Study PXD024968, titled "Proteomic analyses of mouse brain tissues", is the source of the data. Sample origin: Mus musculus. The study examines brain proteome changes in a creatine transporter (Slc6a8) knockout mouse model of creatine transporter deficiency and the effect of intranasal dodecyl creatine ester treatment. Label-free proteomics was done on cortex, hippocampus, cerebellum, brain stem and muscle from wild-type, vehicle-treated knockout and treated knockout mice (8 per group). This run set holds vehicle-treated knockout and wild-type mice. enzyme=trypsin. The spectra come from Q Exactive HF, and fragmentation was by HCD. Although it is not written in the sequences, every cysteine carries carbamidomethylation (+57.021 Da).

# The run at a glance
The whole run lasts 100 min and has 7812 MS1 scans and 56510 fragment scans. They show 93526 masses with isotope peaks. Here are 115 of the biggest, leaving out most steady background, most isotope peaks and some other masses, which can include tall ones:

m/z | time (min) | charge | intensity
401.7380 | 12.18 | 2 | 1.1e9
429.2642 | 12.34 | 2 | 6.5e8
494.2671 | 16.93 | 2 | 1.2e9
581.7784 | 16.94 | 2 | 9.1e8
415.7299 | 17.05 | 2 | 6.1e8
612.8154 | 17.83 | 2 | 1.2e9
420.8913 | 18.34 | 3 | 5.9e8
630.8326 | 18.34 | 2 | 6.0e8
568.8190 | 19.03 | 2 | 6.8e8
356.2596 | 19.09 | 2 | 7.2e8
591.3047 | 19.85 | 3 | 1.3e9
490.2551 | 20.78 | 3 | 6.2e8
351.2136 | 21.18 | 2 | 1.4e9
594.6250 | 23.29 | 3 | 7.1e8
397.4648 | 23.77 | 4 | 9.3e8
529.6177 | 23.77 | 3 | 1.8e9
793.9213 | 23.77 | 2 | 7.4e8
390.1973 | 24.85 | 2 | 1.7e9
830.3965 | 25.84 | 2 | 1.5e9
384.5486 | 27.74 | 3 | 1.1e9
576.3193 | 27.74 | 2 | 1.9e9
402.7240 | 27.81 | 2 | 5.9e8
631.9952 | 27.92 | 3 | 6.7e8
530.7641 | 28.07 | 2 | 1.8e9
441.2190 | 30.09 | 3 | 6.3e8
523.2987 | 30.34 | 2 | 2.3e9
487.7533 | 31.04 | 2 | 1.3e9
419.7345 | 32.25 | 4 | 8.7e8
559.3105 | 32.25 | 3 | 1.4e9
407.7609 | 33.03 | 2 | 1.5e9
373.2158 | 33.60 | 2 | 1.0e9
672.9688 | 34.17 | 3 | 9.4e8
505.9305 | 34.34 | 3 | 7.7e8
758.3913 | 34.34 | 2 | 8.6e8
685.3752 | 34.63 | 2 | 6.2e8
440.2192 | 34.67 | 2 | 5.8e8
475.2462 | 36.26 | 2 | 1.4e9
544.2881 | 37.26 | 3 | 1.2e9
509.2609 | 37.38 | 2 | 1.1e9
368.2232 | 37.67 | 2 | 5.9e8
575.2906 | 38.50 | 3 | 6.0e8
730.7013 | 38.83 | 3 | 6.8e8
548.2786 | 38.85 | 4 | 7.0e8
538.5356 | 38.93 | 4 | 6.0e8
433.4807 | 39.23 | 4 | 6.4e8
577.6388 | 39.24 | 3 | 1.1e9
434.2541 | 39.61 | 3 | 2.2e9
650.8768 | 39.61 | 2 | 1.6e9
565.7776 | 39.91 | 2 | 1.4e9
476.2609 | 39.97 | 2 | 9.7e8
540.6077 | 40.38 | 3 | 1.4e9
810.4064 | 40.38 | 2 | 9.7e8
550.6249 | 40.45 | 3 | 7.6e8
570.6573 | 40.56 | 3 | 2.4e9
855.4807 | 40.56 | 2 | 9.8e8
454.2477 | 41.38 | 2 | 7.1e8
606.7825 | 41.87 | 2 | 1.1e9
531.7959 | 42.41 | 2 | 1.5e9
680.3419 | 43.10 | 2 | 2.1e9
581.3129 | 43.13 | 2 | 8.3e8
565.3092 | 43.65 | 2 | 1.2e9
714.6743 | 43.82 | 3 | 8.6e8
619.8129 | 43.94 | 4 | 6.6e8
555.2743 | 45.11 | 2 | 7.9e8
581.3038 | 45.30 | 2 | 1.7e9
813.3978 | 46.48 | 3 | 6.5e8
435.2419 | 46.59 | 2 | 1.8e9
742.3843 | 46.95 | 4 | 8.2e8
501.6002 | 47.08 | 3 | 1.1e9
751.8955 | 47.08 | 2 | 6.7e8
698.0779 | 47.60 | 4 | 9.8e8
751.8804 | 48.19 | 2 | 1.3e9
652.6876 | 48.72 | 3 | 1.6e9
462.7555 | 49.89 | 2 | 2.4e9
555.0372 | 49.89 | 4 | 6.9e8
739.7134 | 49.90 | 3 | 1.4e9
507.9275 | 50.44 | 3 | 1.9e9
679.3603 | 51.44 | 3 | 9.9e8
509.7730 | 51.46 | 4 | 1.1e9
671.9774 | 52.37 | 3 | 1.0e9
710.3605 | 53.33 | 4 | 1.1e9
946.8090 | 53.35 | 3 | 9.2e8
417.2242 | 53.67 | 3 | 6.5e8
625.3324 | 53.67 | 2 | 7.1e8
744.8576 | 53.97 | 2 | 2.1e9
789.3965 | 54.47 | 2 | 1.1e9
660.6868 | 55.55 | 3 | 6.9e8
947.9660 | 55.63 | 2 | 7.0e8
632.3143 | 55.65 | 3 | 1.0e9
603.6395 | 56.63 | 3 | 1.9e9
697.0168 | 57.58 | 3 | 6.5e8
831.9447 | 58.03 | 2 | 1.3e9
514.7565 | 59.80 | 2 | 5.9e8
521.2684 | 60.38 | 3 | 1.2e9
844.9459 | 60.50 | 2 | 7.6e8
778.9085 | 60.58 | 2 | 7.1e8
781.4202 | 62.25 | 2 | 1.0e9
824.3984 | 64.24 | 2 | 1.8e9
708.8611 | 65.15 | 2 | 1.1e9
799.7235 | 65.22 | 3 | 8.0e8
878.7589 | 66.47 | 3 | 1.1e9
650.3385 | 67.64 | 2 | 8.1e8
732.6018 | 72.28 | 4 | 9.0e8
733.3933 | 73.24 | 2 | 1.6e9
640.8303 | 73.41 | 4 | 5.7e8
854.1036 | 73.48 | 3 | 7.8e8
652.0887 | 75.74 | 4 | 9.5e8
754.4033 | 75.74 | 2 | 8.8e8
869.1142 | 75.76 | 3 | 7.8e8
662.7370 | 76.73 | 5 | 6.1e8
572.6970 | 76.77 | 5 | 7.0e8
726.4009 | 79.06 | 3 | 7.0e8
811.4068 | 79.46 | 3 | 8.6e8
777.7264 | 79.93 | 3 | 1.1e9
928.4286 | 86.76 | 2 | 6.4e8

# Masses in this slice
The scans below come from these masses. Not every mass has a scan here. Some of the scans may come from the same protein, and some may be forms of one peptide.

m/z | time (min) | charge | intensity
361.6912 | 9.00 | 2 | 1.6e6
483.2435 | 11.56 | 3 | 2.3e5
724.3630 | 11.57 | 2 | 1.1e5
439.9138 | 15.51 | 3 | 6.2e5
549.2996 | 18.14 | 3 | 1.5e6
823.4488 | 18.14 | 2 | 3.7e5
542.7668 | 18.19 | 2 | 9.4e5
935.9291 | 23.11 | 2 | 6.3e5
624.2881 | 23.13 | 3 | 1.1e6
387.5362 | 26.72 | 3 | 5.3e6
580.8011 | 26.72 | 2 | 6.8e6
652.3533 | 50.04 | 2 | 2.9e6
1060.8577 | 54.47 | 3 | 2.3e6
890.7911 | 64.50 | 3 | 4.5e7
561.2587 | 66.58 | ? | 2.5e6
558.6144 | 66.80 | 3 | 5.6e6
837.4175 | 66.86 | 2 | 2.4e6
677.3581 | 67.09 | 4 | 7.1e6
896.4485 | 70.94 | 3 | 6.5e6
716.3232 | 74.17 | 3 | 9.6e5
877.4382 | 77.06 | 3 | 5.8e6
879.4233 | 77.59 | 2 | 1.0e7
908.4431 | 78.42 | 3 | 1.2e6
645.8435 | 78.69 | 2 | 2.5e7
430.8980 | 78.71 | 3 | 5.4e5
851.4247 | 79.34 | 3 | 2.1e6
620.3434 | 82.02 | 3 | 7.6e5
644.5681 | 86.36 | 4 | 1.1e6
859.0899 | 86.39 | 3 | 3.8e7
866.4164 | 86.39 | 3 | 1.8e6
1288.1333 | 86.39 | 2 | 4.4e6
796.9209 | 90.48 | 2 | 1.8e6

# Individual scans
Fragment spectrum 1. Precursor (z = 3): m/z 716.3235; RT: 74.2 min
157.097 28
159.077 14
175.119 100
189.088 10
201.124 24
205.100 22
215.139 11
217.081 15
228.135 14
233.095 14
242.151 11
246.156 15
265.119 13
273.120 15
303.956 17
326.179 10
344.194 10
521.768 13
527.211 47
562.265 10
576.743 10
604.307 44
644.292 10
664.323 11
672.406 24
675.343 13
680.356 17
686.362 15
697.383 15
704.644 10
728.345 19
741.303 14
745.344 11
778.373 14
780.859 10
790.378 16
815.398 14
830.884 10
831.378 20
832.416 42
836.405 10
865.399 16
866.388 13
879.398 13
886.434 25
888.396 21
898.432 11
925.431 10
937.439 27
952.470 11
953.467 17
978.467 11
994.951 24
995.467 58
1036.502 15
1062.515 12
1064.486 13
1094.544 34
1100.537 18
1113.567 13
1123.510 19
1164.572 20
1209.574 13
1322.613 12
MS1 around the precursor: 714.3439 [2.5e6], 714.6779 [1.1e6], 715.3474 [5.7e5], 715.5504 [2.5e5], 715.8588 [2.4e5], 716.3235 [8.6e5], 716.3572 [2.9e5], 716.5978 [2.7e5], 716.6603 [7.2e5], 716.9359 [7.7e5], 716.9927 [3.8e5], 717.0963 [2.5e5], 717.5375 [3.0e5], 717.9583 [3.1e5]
What it could be: {"GTGGVDTAAVADVYDISNIDR plus a calcium ion in place of two protons (+37.947 Da), site not determined": 0.40, "another sequence or form": 0.60}
Protein: Creatine kinase S-type, mitochondrial (Ckmt2, Q6P8J7), if the peptide is right
Fragment ions: b2 = 159.077, y1 = 175.119, int AAV = 242.151, b4 = 273.120, y5 = 604.307, y7-NH3 = 815.398, y7 = 832.416, y16²⁺ = 888.396, y19²⁺ = 994.951, y9 = 1094.544, y10 = 1209.574

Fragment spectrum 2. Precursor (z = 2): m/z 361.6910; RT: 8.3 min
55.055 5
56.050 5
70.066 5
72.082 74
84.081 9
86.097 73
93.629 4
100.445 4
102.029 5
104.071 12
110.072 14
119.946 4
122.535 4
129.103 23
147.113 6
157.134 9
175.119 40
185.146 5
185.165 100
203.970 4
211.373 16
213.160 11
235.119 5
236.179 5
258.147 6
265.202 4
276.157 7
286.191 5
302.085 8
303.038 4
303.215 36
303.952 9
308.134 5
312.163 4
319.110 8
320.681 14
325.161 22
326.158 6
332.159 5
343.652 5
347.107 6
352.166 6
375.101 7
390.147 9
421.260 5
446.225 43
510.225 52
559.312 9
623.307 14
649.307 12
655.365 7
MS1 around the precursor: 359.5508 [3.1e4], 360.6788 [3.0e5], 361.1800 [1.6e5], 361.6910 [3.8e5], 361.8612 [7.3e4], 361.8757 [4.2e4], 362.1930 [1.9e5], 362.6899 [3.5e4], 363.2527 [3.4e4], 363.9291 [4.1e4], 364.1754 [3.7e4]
What it could be: no reliable match

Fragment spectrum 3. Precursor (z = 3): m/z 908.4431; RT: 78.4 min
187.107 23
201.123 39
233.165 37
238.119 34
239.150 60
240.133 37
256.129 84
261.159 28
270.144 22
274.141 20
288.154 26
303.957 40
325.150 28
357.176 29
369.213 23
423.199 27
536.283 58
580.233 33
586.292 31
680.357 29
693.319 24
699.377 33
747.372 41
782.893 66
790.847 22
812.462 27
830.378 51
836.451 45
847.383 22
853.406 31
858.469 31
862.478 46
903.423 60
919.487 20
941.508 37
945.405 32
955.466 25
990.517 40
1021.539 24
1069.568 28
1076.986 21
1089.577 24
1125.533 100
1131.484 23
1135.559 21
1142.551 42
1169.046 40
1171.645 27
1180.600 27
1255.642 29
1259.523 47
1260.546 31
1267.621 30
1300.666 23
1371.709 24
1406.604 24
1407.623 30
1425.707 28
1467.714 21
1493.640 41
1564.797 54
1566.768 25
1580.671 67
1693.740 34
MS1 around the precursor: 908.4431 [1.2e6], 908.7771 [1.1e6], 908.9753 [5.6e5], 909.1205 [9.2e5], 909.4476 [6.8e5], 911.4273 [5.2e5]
What it could be: {"VSSISPGSTTLLSSFGAWDHICNMR": 0.90}
Protein: Ubiquinone biosynthesis monooxygenase COQ6, mitochondrial (Coq6, Q8R1S0)
Fragment ions: b2 = 187.107, b3-H2O = 256.129, int SSI-H2O = 270.144, b3 = 274.141, int SSI = 288.154, b4-H2O = 369.213, y4 = 580.233, y5 = 693.319, y13²⁺ = 790.847, y6 = 830.378, y14²⁺ = 847.383, y7 = 945.405, y19²⁺ = 1076.986, y20²⁺ = 1125.533, y8 = 1131.484, y21²⁺ = 1169.046, y10 = 1259.523, y11 = 1406.604, y12 = 1493.640, y13 = 1580.671, y14 = 1693.740

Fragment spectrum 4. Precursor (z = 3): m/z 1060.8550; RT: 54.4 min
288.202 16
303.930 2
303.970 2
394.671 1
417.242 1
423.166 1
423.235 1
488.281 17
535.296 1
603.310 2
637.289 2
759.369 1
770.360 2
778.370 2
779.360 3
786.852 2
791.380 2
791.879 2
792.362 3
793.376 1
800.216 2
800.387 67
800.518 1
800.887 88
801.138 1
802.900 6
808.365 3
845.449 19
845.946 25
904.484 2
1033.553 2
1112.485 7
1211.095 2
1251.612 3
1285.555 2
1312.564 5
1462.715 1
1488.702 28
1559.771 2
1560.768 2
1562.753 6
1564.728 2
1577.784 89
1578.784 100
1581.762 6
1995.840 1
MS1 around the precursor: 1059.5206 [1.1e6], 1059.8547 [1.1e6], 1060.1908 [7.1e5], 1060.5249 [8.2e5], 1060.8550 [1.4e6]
What it could be: no reliable match

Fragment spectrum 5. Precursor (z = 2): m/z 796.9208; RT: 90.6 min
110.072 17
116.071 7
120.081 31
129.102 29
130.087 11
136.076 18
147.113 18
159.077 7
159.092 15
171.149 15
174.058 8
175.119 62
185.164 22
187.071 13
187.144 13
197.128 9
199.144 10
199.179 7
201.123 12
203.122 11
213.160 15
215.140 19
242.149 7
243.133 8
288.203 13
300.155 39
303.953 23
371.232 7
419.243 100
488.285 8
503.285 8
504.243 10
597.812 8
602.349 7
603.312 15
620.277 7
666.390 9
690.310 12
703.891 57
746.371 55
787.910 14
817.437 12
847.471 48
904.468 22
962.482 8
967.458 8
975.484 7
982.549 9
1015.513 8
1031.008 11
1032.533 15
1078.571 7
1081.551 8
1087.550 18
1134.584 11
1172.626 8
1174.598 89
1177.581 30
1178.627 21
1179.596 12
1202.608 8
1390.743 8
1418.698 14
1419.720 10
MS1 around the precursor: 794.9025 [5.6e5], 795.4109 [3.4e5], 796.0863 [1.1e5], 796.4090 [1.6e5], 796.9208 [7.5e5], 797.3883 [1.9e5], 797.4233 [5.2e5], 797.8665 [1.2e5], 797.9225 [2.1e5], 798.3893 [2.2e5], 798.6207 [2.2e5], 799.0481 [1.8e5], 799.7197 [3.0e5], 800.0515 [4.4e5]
What it could be: unidentified

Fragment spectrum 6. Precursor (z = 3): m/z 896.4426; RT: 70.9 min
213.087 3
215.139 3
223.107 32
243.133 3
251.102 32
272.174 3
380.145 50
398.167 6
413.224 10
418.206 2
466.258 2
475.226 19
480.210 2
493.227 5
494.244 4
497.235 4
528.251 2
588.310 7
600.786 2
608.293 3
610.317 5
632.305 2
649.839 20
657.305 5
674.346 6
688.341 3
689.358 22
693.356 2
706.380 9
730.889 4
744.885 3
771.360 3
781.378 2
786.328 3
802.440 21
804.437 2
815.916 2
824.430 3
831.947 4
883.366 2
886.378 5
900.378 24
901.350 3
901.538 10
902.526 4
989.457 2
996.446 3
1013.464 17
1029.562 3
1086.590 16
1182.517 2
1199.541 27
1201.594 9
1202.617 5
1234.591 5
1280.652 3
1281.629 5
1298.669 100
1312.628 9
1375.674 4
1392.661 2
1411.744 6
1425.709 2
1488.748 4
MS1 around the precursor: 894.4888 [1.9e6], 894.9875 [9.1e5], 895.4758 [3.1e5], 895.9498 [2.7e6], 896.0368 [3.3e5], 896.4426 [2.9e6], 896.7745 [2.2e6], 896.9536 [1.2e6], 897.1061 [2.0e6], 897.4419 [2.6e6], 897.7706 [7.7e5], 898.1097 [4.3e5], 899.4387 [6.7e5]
What it could be: {"GIWHNYDKTFLIWINEEDHTR": 0.99}
Protein: Creatine kinase S-type, mitochondrial (Ckmt2, Q6P8J7)
Fragment ions: y3 = 413.224, a4 = 466.258, b4 = 494.244, y4 = 528.251, b5 = 608.293, b11²⁺ = 688.341, b12²⁺ = 744.885, b6 = 771.360, y6 = 786.328, b7 = 886.378, y7 = 900.378, y8-NH3 = 996.446, y8 = 1013.464, y9-NH3 = 1182.517, y9 = 1199.541, y10 = 1312.628, b11 = 1375.674, y11 = 1425.709, b12 = 1488.748

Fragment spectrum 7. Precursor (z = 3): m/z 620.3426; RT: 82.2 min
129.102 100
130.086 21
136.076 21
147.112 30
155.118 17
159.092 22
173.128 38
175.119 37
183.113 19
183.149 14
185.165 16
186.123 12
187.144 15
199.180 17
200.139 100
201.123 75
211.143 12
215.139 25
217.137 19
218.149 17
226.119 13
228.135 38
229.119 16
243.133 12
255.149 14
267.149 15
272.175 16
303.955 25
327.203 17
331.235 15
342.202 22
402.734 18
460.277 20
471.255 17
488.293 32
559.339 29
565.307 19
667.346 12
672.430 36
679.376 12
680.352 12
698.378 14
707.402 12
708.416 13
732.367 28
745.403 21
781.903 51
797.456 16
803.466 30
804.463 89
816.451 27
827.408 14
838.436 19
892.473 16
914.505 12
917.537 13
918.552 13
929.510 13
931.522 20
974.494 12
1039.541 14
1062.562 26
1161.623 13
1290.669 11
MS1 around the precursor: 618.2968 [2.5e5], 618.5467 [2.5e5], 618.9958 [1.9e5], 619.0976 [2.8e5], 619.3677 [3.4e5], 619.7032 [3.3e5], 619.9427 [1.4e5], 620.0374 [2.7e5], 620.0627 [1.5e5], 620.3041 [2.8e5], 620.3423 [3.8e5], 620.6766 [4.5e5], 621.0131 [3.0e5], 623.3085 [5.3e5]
What it could be: {"NLVNKEVMQMLVELAK": 0.99}
Protein: Glucose-6-phosphate isomerase (Gpi, P06745)
Fragment ions: y1-H2O = 129.102, y1-NH3 = 130.086, y1 = 147.112, a2 = 200.139, y2-NH3 = 201.123, y2 = 218.149, b2 = 228.135, b3 = 327.203, y3 = 331.235, int LVE = 342.202, y4 = 460.277, int VNKE = 471.255, y5 = 559.339, y6 = 672.430, b6 = 698.378, b7 = 797.456, y7 = 803.466, y14²⁺ = 816.451, y8-NH3 = 914.505, y8 = 931.522, b9-NH3 = 1039.541, y9 = 1062.562, y10 = 1161.623, y11 = 1290.669

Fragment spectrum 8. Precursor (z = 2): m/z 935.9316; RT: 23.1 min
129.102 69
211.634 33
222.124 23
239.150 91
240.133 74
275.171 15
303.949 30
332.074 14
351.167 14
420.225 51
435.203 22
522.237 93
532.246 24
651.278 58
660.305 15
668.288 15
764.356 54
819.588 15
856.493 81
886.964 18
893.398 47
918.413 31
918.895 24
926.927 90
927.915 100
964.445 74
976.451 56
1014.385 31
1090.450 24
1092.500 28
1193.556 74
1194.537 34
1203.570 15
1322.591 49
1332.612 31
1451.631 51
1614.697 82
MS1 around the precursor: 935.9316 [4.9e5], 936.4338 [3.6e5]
What it could be: {"QKYEETQAELESCQK": 0.99}
Protein: Myosin-8 (Myh8, P13542)
Fragment ions: y1-H2O = 129.102, b2-H2O = 239.150, b2-NH3 = 240.133, y2 = 275.171, b3 = 420.225, y3 = 435.203, y4 = 522.237, b4-NH3 = 532.246, y5 = 651.278, b5-H2O = 660.305, y6 = 764.356, y7 = 893.398, p-H2O²⁺ = 926.927, y8 = 964.445, y9 = 1092.500, y10 = 1193.556, y11 = 1322.591, b11-NH3 = 1332.612, y12 = 1451.631, y13 = 1614.697

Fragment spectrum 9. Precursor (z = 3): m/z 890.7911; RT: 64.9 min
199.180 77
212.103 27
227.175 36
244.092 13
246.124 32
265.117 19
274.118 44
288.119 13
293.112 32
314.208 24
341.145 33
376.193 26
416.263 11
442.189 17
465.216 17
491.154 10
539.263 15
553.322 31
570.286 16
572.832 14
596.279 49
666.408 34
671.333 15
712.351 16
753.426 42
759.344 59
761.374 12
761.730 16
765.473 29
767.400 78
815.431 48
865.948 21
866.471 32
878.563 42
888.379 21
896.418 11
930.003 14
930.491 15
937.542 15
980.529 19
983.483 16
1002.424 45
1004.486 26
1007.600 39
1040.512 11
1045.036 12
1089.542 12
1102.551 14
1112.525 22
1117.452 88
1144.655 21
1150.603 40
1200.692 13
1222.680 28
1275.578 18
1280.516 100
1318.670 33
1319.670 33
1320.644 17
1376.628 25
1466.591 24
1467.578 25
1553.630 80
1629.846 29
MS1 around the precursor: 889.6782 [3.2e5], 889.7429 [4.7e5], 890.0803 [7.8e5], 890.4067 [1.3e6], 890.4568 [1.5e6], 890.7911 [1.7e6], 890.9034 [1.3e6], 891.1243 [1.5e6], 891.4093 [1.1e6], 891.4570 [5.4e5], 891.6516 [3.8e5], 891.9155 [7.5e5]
What it could be: {"CIVPNEN[Deamidated]KTPGVMDSFLVLHQLR isolated at M+2": 0.45, "CIVPN[Deamidated]ENKTPGVMDSFLVLHQLR isolated at M+2": 0.40, "another sequence or form": 0.15}
Protein: Myosin-7B (Myh7b, A2AQP0), if the peptide is right
Fragment ions (first sequence): a2 = 246.124, b2 = 274.118, y3 = 416.263, y4 = 553.322, y5 = 666.408, b13-H2O²⁺ = 712.351, y6 = 765.473, y7 = 878.563

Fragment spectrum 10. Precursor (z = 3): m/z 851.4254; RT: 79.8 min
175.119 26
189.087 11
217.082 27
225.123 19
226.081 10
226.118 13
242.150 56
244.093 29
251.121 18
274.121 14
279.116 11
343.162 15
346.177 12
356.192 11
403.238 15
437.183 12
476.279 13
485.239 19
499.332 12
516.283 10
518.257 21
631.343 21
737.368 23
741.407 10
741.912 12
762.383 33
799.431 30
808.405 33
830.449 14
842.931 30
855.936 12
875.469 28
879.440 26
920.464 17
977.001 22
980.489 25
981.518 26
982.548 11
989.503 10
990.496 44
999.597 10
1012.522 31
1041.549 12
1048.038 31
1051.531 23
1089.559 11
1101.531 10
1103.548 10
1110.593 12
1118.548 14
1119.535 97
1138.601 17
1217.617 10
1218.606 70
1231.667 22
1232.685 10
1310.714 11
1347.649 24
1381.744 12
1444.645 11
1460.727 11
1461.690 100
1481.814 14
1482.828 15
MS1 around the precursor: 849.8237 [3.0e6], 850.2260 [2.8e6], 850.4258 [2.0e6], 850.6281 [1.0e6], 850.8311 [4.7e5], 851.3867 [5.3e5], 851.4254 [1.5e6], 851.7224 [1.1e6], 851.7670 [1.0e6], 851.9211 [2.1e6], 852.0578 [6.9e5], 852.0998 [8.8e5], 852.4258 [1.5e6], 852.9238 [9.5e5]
What it could be: {"SELQAALEEAEASLEHEEGKILR": 0.90}
Fragment ions: y1 = 175.119, a2 = 189.087, b2 = 217.082, y15²⁺ = 855.936, y16²⁺ = 920.464, y17²⁺ = 977.001, y18²⁺ = 1012.522, y19²⁺ = 1048.038, y20-NH3²⁺ = 1103.548, y9 = 1110.593, y11 = 1310.714, y12 = 1381.744

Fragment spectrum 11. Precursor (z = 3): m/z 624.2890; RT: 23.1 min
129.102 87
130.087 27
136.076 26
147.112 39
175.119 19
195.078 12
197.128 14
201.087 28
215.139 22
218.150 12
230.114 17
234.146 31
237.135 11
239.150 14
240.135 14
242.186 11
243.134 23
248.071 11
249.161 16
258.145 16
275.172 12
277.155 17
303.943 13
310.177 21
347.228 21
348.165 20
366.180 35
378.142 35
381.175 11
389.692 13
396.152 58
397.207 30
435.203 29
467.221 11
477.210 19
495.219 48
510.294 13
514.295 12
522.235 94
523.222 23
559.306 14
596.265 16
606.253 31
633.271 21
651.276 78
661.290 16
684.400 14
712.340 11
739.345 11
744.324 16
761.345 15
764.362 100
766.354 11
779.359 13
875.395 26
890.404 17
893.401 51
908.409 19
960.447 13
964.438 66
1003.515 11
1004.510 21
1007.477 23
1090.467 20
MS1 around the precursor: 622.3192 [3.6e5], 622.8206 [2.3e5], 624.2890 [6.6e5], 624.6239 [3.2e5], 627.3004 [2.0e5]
The same neutral mass as scan 8, at another charge and at about the same time. The peaks in common include scan 8's y2, y3, y4, y5, y6, y7 and y8.
What it could be: {"QKYEETQAELESCQK": 0.99}
Protein: Myosin-8 (Myh8, P13542)
Fragment ions: y1-H2O = 129.102, y1-NH3 = 130.087, Imm-Y = 136.076, y1 = 147.112, int AE = 201.087, int EL-CO = 215.139, int TQ = 230.114, b2-H2O = 239.150, b2-NH3 = 240.135, int EL = 243.134, int SC = 248.071, y2-NH3 = 258.145, y2 = 275.172, b6-H2O²⁺ = 381.175, y3 = 435.203, y4 = 522.235, y5-H2O = 633.271, y5 = 651.276, b5-NH3 = 661.290, b6-H2O = 761.345, y6 = 764.362, b6 = 779.359, y7-H2O = 875.395, y7 = 893.401, b8-H2O = 960.447, y8 = 964.438, b9-NH3 = 1090.467

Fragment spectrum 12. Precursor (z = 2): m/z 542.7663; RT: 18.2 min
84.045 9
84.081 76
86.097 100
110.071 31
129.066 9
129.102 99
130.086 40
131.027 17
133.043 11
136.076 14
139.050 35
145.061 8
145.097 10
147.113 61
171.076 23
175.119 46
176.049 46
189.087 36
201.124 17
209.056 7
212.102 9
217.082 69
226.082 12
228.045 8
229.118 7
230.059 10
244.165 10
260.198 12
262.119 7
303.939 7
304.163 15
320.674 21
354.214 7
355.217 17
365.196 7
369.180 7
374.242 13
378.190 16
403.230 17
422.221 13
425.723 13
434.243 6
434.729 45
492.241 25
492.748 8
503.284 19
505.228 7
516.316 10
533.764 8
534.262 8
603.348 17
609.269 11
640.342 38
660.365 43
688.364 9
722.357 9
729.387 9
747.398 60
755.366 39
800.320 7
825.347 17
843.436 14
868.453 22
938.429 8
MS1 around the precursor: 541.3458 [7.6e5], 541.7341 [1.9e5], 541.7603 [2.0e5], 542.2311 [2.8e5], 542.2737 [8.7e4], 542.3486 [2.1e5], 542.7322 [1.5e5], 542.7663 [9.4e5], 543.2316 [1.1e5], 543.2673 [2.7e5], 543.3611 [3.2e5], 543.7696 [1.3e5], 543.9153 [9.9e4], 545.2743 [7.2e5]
What it could be: {"LEHSDENIK": 0.95}
Protein: Regulator of G-protein signaling 13 (Rgs13, Q8K443)
Fragment ions: Imm-E-H2O = 84.045, Imm-K-NH3 = 84.081, Imm-L/I = 86.097, Imm-H = 110.071, y1-H2O = 129.102, y1-NH3 = 130.086, y1 = 147.113, y2 = 260.198, y3 = 374.242, y4 = 503.284, p-H2O²⁺ = 533.764, p-NH3²⁺ = 534.262, b7 = 825.347, b8 = 938.429

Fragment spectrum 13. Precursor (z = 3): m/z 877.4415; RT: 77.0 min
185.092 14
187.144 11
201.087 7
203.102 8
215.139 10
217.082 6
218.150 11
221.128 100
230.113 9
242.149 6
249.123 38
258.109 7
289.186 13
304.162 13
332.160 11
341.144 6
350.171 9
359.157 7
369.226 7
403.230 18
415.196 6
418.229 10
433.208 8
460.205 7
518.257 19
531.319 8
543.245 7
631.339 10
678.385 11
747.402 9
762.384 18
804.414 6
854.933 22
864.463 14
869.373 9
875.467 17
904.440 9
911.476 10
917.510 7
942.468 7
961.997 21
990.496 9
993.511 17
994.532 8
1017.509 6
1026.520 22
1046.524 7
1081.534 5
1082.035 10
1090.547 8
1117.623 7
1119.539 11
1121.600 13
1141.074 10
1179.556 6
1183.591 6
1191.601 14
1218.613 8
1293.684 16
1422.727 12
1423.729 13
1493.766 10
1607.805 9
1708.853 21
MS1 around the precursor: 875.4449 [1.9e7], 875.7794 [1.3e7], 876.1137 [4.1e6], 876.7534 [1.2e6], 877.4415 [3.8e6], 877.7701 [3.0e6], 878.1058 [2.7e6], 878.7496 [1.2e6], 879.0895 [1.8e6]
What it could be: {"TFTTQETITNAETAKEWFLEAAK": 0.99}
Protein: Glucose-6-phosphate isomerase (Gpi, P06745)
Fragment ions: int TT-H2O = 185.092, int TI-CO = 187.144, int AE = 201.087, int TT = 203.102, int TI = 215.139, y2 = 218.150, a2 = 221.128, int TQ = 230.113, b2 = 249.123, int QE = 258.109, y3 = 289.186, b3-H2O = 332.160, int TQE-H2O = 341.144, b3 = 350.171, int TQE = 359.157, y4 = 418.229, b4-H2O = 433.208, int TTQE = 460.205, y5 = 531.319, y6 = 678.385, y14²⁺ = 804.414, y15²⁺ = 854.933, y7 = 864.463, b8-H2O = 904.440, y16²⁺ = 911.476, y17²⁺ = 961.997, y8 = 993.511, y18-H2O²⁺ = 1017.509, y18²⁺ = 1026.520, y19-H2O²⁺ = 1081.534, y19-NH3²⁺ = 1082.035, y19²⁺ = 1090.547, b10-H2O = 1119.539, y9 = 1121.600, y20²⁺ = 1141.074, y21²⁺ = 1191.601, y11 = 1293.684, y12 = 1422.727, y12 isotope = 1423.729, y13 = 1493.766, y14 = 1607.805, y15 = 1708.853

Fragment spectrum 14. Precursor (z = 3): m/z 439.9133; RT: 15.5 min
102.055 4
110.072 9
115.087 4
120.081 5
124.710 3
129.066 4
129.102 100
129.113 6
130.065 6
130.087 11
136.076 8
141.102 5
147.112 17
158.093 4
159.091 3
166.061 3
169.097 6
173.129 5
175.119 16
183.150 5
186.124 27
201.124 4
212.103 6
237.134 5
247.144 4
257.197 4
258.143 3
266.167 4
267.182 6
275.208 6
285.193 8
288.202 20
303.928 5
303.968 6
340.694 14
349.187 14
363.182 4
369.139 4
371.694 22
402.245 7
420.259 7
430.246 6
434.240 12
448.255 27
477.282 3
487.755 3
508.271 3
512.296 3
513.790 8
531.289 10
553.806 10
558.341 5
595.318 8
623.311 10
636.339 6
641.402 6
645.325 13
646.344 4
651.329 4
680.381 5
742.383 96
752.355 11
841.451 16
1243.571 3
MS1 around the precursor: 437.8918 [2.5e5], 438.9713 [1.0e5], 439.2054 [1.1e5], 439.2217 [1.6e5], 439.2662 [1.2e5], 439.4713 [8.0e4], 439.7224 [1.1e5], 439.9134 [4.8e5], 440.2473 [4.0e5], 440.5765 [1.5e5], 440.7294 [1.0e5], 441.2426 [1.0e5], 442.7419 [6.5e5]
What it could be: {"KYGKVPNENIR": 0.99}
Protein: Histone-lysine N-methyltransferase Smyd1 (Smyd1, P97443)
Fragment ions: Imm-E = 102.055, Imm-R = 129.113, Imm-Y = 136.076, y1-NH3 = 158.093, y1 = 175.119, int GKV = 285.193, y2 = 288.202, b3 = 349.187, y6-NH3²⁺ = 363.182, y6²⁺ = 371.694, y3 = 402.245, p-NH3³⁺ = 434.240, int YGKV = 448.255, b4 = 477.282, y9²⁺ = 513.790, y4 = 531.289, b5-H2O = 558.341, y10²⁺ = 595.318, y5 = 645.325, y6 = 742.383, y7 = 841.451

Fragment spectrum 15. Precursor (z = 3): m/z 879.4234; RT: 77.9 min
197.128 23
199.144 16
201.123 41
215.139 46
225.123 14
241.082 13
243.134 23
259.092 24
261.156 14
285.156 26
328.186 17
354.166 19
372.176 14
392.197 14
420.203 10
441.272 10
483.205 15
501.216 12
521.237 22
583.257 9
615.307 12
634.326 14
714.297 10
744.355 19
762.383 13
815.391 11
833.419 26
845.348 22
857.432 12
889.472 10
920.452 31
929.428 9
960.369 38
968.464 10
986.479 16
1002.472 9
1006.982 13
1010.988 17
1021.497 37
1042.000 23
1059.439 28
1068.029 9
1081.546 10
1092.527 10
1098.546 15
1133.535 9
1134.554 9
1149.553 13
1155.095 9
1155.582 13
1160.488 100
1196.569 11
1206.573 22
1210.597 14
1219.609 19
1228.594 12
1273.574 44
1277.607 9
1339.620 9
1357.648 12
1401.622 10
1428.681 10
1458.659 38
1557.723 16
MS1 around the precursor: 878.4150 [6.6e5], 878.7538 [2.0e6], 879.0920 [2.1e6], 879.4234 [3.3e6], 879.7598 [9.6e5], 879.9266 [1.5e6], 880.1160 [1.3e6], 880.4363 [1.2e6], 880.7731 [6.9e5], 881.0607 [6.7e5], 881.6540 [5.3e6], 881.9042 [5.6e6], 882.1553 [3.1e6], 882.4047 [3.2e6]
What it could be: {"ELEEISERLEEAGGATSAQVEM[Oxidation]NK": 0.90}
Protein: Myosin-8 (Myh8, P13542)
Fragment ions: a2 = 215.139, b2-H2O = 225.123, b2 = 243.134, y2 = 261.156, b3-H2O = 354.166, b3 = 372.176, b4-H2O = 483.205, b4 = 501.216, y18²⁺ = 968.464, b8 = 986.479, b20-NH3²⁺ = 1042.000, b9-H2O = 1081.546, y11-H2O = 1133.535, b10-H2O = 1210.597, b10 = 1228.594, b11 = 1357.648, b12 = 1428.681
Likely interfering peptide: TVVGQITVDMMYGGMR [z=2] - b2 = 201.123, y4 = 420.203, y7 = 845.348, y8 = 960.369, y9 = 1059.439, y10 = 1160.488, y11 = 1273.574, y12 = 1401.622, y13 = 1458.659, y14 = 1557.723

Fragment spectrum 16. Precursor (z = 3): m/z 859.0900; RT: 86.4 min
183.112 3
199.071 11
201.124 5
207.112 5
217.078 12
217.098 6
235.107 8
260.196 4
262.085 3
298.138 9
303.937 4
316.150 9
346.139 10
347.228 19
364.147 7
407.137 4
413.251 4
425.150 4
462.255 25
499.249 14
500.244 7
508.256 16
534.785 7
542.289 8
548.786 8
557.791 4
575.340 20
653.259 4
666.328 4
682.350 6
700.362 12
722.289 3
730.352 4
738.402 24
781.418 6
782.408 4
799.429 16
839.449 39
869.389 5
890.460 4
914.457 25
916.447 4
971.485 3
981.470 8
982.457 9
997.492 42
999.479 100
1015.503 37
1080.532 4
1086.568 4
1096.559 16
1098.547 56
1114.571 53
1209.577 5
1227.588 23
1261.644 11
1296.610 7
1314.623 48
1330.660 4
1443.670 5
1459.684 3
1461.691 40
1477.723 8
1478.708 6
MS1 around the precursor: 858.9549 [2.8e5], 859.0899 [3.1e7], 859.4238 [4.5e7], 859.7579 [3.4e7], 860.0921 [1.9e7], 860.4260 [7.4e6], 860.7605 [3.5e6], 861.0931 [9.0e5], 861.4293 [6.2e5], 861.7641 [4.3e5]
What it could be: {"KVNAEGTVDTVFSEVCTYLDSLK": 0.99}
Protein: Adenylate kinase isoenzyme 1 (Ak1, Q9R0Y5)
Fragment ions: int TV-H2O = 183.112, int TV = 201.124, int FS-CO = 207.112, int FS-H2O = 217.098, int FS = 235.107, y2 = 260.196, int CT = 262.085, int TVD-H2O = 298.138, int TVD = 316.150, int FSE-H2O = 346.139, y3 = 347.228, int FSE = 364.147, int CTY-H2O = 407.137, b4 = 413.251, int CTY = 425.150, y4 = 462.255, b10-H2O²⁺ = 499.249, y8²⁺ = 500.244, b10²⁺ = 508.256, b5 = 542.289, b11-H2O²⁺ = 548.786, b11²⁺ = 557.791, y5 = 575.340, b13-NH3²⁺ = 666.328, b7-H2O = 682.350, b7 = 700.362, b14-H2O²⁺ = 730.352, y6 = 738.402, b8-H2O = 781.418, b8-NH3 = 782.408, b8 = 799.429, y7 = 839.449, b9 = 914.457, y8-H2O = 981.470, y8-NH3 = 982.457, b10-H2O = 997.492, y8 = 999.479, b10 = 1015.503, y9-H2O = 1080.532, b11-H2O = 1096.559, y9 = 1098.547, b11 = 1114.571, y10-H2O = 1209.577, y10 = 1227.588, b12 = 1261.644, y11-H2O = 1296.610, y11 = 1314.623, b13-H2O = 1330.660, y12-H2O = 1443.670, y12 = 1461.691, b14 = 1477.723

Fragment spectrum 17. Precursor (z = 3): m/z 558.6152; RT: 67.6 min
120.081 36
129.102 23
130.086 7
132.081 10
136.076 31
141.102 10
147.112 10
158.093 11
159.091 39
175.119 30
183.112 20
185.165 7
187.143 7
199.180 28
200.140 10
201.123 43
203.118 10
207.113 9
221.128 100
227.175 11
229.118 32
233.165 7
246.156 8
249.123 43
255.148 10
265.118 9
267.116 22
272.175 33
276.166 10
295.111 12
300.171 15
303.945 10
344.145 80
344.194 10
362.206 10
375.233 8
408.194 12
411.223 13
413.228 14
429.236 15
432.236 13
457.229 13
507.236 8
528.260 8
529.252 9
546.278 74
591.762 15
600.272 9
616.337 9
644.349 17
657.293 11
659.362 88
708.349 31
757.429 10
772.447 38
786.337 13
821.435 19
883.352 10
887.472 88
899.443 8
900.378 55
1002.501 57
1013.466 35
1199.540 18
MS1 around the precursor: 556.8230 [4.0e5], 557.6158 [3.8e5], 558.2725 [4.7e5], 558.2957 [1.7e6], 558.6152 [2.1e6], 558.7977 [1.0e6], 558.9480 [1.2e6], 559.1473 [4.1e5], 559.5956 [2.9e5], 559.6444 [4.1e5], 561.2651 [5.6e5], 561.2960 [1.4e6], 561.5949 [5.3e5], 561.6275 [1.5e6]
Against scan 6, the neutral mass is about 1013.48 Da lighter. The peaks in common include that scan's y3, y6, y7, y8 and y9.
What it could be: {"TFLIWINEEDHTR": 0.99}
Protein: Creatine kinase S-type, mitochondrial (Ckmt2, Q6P8J7)
Fragment ions: Imm-F = 120.081, y1-NH3 = 158.093, Imm-W = 159.091, y1 = 175.119, y3²⁺ = 207.113, a2 = 221.128, b2 = 249.123, y2 = 276.166, b3-H2O = 344.194, b3 = 362.206, y3 = 413.228, y8²⁺ = 507.236, y9-NH3²⁺ = 591.762, y9²⁺ = 600.272, y5 = 657.293, y6 = 786.337, y7-NH3 = 883.352, y7 = 900.378, y8 = 1013.466, y9 = 1199.540

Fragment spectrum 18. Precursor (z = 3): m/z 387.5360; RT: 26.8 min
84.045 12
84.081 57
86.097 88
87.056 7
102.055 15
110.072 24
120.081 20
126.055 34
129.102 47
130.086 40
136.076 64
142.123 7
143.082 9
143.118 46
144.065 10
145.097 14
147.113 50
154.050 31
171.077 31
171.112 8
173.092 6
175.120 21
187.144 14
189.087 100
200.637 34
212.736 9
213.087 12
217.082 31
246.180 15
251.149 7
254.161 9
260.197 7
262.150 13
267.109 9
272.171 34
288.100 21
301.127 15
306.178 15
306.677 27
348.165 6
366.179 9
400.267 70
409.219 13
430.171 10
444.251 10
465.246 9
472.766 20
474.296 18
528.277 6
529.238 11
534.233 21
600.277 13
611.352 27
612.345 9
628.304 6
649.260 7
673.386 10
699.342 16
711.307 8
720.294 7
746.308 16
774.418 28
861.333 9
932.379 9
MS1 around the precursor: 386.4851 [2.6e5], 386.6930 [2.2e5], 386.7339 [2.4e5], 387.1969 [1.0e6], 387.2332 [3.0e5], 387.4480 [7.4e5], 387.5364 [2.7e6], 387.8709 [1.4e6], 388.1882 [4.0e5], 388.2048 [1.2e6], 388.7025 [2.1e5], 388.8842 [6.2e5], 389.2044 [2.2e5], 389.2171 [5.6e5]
What it could be: {"SEGLYHEVVK": 0.99}
Protein: Histone-lysine N-methyltransferase Smyd1 (Smyd1, P97443)
Fragment ions: Imm-E-H2O = 84.045, Imm-K-NH3 = 84.081, Imm-L/I = 86.097, Imm-E = 102.055, Imm-H = 110.072, y1-H2O = 129.102, y1-NH3 = 130.086, Imm-Y = 136.076, y1 = 147.113, a2 = 189.087, b2 = 217.082, y2 = 246.180, y5²⁺ = 306.178, int HEV-H2O = 348.165, int HEV = 366.179, int YHE = 430.171, y7²⁺ = 444.251, int HEVV = 465.246, y8²⁺ = 472.766, y4 = 474.296, y9-H2O²⁺ = 528.277, int YHEV = 529.238, y5 = 611.352, y6 = 774.418

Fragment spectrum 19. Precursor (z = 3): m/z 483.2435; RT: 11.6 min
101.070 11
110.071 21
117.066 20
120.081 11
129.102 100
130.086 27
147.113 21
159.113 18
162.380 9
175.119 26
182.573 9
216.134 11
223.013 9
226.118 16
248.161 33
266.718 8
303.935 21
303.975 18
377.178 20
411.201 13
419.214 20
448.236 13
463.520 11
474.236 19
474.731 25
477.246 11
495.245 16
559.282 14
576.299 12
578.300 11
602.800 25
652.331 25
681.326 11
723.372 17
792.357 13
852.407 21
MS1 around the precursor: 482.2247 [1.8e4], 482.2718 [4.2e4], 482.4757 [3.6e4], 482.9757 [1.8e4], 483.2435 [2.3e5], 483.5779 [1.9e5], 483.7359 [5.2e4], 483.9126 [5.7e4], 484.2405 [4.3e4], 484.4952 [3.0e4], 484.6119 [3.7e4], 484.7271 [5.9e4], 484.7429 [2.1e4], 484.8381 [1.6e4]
What it could be: {"GSVSKHEFQAETK": 0.99}
Protein: Heat shock protein 75 kDa, mitochondrial (Trap1, Q9CQN1)
Fragment ions: Imm-Q = 101.070, Imm-H = 110.071, a2 = 117.066, Imm-F = 120.081, y1-H2O = 129.102, y1-NH3 = 130.086, y1 = 147.113, a3 = 216.134, b3-H2O = 226.118, y2 = 248.161, y4 = 448.236, p-H2O³⁺ = 477.246, y8²⁺ = 495.245, y9²⁺ = 559.282, y5 = 576.299, b6-H2O = 578.300, y10²⁺ = 602.800, y11²⁺ = 652.331, y6 = 723.372, y7 = 852.407

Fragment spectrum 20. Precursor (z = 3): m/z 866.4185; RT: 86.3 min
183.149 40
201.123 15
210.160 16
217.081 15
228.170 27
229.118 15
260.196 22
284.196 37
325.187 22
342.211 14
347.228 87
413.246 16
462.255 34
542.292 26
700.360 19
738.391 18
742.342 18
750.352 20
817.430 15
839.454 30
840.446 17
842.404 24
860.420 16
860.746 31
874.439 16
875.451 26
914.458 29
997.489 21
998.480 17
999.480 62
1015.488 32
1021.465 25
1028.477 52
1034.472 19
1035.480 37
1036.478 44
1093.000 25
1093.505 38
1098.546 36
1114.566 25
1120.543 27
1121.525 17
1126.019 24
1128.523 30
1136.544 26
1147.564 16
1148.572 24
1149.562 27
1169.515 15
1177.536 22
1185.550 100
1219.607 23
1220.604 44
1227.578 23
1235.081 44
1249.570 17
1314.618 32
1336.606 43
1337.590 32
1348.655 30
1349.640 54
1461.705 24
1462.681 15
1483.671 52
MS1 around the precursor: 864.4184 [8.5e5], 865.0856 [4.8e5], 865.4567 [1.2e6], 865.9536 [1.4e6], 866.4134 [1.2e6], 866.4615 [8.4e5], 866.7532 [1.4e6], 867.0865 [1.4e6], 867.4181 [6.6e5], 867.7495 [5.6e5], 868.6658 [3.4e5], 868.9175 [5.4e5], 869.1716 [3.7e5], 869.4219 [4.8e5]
Relative to scan 16, this peptide measures about 21.99 Da heavier. The peaks in common include scan 16's b11, y2, y3, y4, y6, y7, y8 and y9. Shifted by that mass: scan 16's y10 to 1249.570, y11 to 1336.606, y12 to 1483.671.
What it could be: {"KVNAEGTVDTVFSEVCTYLDSLK with a sodium ion in place of a proton (+21.982 Da) (unlocalised)": 0.90}
Protein: Adenylate kinase isoenzyme 1 (Ak1, Q9R0Y5)
Fragment ions: int TV = 201.123, b2-H2O = 210.160, int DT = 217.081, b2 = 228.170, int LD = 229.118, y2 = 260.196, b3-NH3 = 325.187, b3 = 342.211, y3 = 347.228, b4 = 413.246, y4 = 462.255, b5 = 542.292, b7 = 700.360, y6 = 738.391, y12²⁺ = 742.342, b14²⁺ = 750.352, y7 = 839.454, y14²⁺ = 842.404, p-H2O³⁺ = 860.420, p-NH3³⁺ = 860.746, b9 = 914.458, b10-H2O = 997.489, b10-NH3 = 998.480, y8 = 999.480, b10 = 1015.488, y18²⁺ = 1028.477, y19²⁺ = 1093.000, y19²⁺ isotope = 1093.505, y9 = 1098.546, b11 = 1114.566, b20²⁺ = 1126.019, y20²⁺ = 1128.523, b21²⁺ = 1169.515, y21²⁺ = 1185.550, y22²⁺ = 1235.081, y10 = 1249.570, y11 = 1336.606, b13 = 1348.655, y12 = 1483.671

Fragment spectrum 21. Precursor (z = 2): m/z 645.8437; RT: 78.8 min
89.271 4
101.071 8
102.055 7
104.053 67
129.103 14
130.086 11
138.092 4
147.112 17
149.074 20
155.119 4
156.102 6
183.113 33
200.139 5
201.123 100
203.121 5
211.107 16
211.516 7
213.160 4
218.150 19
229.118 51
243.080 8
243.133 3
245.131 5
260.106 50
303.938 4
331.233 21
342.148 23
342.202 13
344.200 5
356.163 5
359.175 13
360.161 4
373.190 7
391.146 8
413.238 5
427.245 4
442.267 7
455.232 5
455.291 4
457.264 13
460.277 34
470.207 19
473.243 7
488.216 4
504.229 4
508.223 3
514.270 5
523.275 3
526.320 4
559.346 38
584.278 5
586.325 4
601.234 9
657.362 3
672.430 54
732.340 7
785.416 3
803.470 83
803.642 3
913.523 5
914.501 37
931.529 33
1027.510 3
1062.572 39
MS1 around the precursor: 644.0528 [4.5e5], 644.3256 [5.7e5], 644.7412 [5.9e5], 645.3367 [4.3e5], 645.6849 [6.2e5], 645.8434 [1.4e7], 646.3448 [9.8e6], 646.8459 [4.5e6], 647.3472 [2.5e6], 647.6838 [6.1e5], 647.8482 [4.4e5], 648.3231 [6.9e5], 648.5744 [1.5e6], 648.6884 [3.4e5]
Relative to scan 7, the neutral mass is about 568.33 Da lighter. The peaks in common include that scan's y2, y3, y4, y5, y6, y7, y8 and y9. Moved by the same mass: scan 7's b7 to 229.118 (b2 here).
What it could be: {"EVMQMLVELAK": 0.99}
Protein: Glucose-6-phosphate isomerase (Gpi, P06745)
Fragment ions: Imm-Q = 101.071, a1 = 102.055, Imm-M = 104.053, y1-H2O = 129.103, y1-NH3 = 130.086, y1 = 147.112, y2-H2O = 200.139, a2 = 201.123, b2-H2O = 211.107, int LV = 213.160, y2 = 218.150, b2 = 229.118, int EL = 243.133, int ML = 245.131, int MQ = 260.106, y3 = 331.233, b3-H2O = 342.148, int LVE = 342.202, int MLV = 344.200, int VMQ = 359.175, b3 = 360.161, int QML = 373.190, int MQM = 391.146, int VELA = 413.238, y4-H2O = 442.267, y8-H2O²⁺ = 457.264, y4 = 460.277, b4-H2O = 470.207, int MLVE = 473.243, b4 = 488.216, int MQML = 504.229, y9-NH3²⁺ = 523.275, y5 = 559.346, y6 = 672.430, b6 = 732.340, y7 = 803.470, y8-H2O = 913.523, y8-NH3 = 914.501, y8 = 931.529, y9 = 1062.572

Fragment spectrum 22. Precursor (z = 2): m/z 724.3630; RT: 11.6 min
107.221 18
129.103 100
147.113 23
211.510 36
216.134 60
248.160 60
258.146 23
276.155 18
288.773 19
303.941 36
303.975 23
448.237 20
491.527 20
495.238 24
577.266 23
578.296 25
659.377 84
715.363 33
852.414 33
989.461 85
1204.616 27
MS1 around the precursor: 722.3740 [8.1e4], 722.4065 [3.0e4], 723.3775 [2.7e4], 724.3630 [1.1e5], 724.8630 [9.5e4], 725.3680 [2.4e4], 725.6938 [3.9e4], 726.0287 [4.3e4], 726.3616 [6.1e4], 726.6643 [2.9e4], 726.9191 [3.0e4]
Same neutral mass as scan 19, in a different charge state and at about the same time. The peaks in common include that scan's y1, y2, y4, y7 and y8²⁺.
What it could be: {"GSVSKHEFQAETK": 0.99}
Protein: Heat shock protein 75 kDa, mitochondrial (Trap1, Q9CQN1)
Fragment ions: y1-H2O = 129.103, y1 = 147.113, a3 = 216.134, y2 = 248.160, y4 = 448.237, y8²⁺ = 495.238, b6-H2O = 578.296, p-H2O²⁺ = 715.363, y7 = 852.414, y8 = 989.461, y10 = 1204.616

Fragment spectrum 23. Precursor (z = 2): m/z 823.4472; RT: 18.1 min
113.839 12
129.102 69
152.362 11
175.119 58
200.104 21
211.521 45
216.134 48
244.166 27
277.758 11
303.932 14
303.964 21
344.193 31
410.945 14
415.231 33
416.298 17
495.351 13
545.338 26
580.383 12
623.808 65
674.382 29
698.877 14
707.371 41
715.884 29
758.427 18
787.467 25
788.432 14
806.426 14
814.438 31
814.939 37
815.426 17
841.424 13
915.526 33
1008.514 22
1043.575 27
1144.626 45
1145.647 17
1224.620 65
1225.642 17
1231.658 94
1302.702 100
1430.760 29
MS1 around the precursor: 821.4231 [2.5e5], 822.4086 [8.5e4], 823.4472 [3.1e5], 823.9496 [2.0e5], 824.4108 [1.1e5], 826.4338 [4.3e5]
What it could be: {"SKQASTQQIEELKR": 0.99}
Protein: Myosin-8 (Myh8, P13542)
Fragment ions: y1 = 175.119, int QA = 200.104, b2 = 216.134, b3 = 344.193, b4 = 415.231, y3 = 416.298, y4 = 545.338, y5 = 674.382, y12-NH3²⁺ = 707.371, y12²⁺ = 715.884, y6 = 787.467, p-H2O²⁺ = 814.438, p-NH3²⁺ = 814.939, b8-H2O = 841.424, y7 = 915.526, y8 = 1043.575, y9 = 1144.626, y10 = 1231.658, y11 = 1302.702, y12 = 1430.760

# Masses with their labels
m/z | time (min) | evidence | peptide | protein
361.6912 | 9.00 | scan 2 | unassigned | -
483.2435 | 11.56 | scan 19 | GSVSKHEFQAETK | Trap1
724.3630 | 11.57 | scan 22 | GSVSKHEFQAETK | Trap1
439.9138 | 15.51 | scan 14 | KYGKVPNENIR | Smyd1
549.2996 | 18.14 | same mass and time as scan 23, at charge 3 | SKQASTQQIEELKR | Myh8
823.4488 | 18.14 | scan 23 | SKQASTQQIEELKR | Myh8
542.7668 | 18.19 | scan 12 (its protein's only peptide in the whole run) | LEHSDENIK | Rgs13 (rests on one peptide)
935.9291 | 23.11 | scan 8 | QKYEETQAELESCQK | Myh8
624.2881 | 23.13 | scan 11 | QKYEETQAELESCQK | Myh8
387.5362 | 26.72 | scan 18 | SEGLYHEVVK | Smyd1
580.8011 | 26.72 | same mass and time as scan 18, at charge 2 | SEGLYHEVVK | Smyd1
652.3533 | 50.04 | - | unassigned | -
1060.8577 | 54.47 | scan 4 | unassigned | -
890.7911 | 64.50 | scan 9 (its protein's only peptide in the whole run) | CIVPNEN[Deamidated]KTPGVMDSFLVLHQLR isolated at M+2 (only a guess) | Myh7b, if the peptide is right (rests on one peptide)
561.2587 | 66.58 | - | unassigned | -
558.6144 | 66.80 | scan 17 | TFLIWINEEDHTR | Ckmt2
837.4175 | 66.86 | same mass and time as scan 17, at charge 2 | TFLIWINEEDHTR | Ckmt2
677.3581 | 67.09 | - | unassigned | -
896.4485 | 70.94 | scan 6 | GIWHNYDKTFLIWINEEDHTR | Ckmt2
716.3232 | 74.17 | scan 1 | GTGGVDTAAVADVYDISNIDR, carrying a calcium ion in place of two protons (+37.947 Da) at an undetermined site (only a guess) | Ckmt2, if the peptide is right
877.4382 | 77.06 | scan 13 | TFTTQETITNAETAKEWFLEAAK | Gpi
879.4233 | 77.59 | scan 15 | ELEEISERLEEAGGATSAQVEM[Oxidation]NK | Myh8
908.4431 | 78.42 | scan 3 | VSSISPGSTTLLSSFGAWDHICNMR | Coq6
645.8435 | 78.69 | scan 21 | EVMQMLVELAK | Gpi
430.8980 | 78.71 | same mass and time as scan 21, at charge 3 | EVMQMLVELAK | Gpi
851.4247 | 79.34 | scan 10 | SELQAALEEAEASLEHEEGKILR | -
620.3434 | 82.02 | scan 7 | NLVNKEVMQMLVELAK | Gpi
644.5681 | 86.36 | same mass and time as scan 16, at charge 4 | KVNAEGTVDTVFSEVCTYLDSLK | Ak1
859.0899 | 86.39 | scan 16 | KVNAEGTVDTVFSEVCTYLDSLK | Ak1
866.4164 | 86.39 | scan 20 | KVNAEGTVDTVFSEVCTYLDSLK + a sodium ion in place of a proton (+21.982 Da) (site open) | Ak1
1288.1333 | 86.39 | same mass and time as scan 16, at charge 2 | KVNAEGTVDTVFSEVCTYLDSLK | Ak1
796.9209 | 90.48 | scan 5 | unassigned | -

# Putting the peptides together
- Scans 6 and 17: 2 peptides of Creatine kinase S-type, mitochondrial (Ckmt2, Q6P8J7). These scans cover residues 250-270 of its 419 residues. Scan 1 may belong here too.
- Scans 7, 13 and 21: 3 peptides of Glucose-6-phosphate isomerase (Gpi, P06745). These scans cover residues 58-73 and 212-234 of its 558 residues.
- Scans 8, 11, 15 and 23: 3 peptides of Myosin-8 (Myh8, P13542). These scans cover residues 1145-1168, 1307-1320 and 1461-1475 of its 1937 residues.
- Scans 14 and 18: 2 peptides of Histone-lysine N-methyltransferase Smyd1 (Smyd1, P97443). These scans cover residues 95-105 and 321-330 of its 490 residues.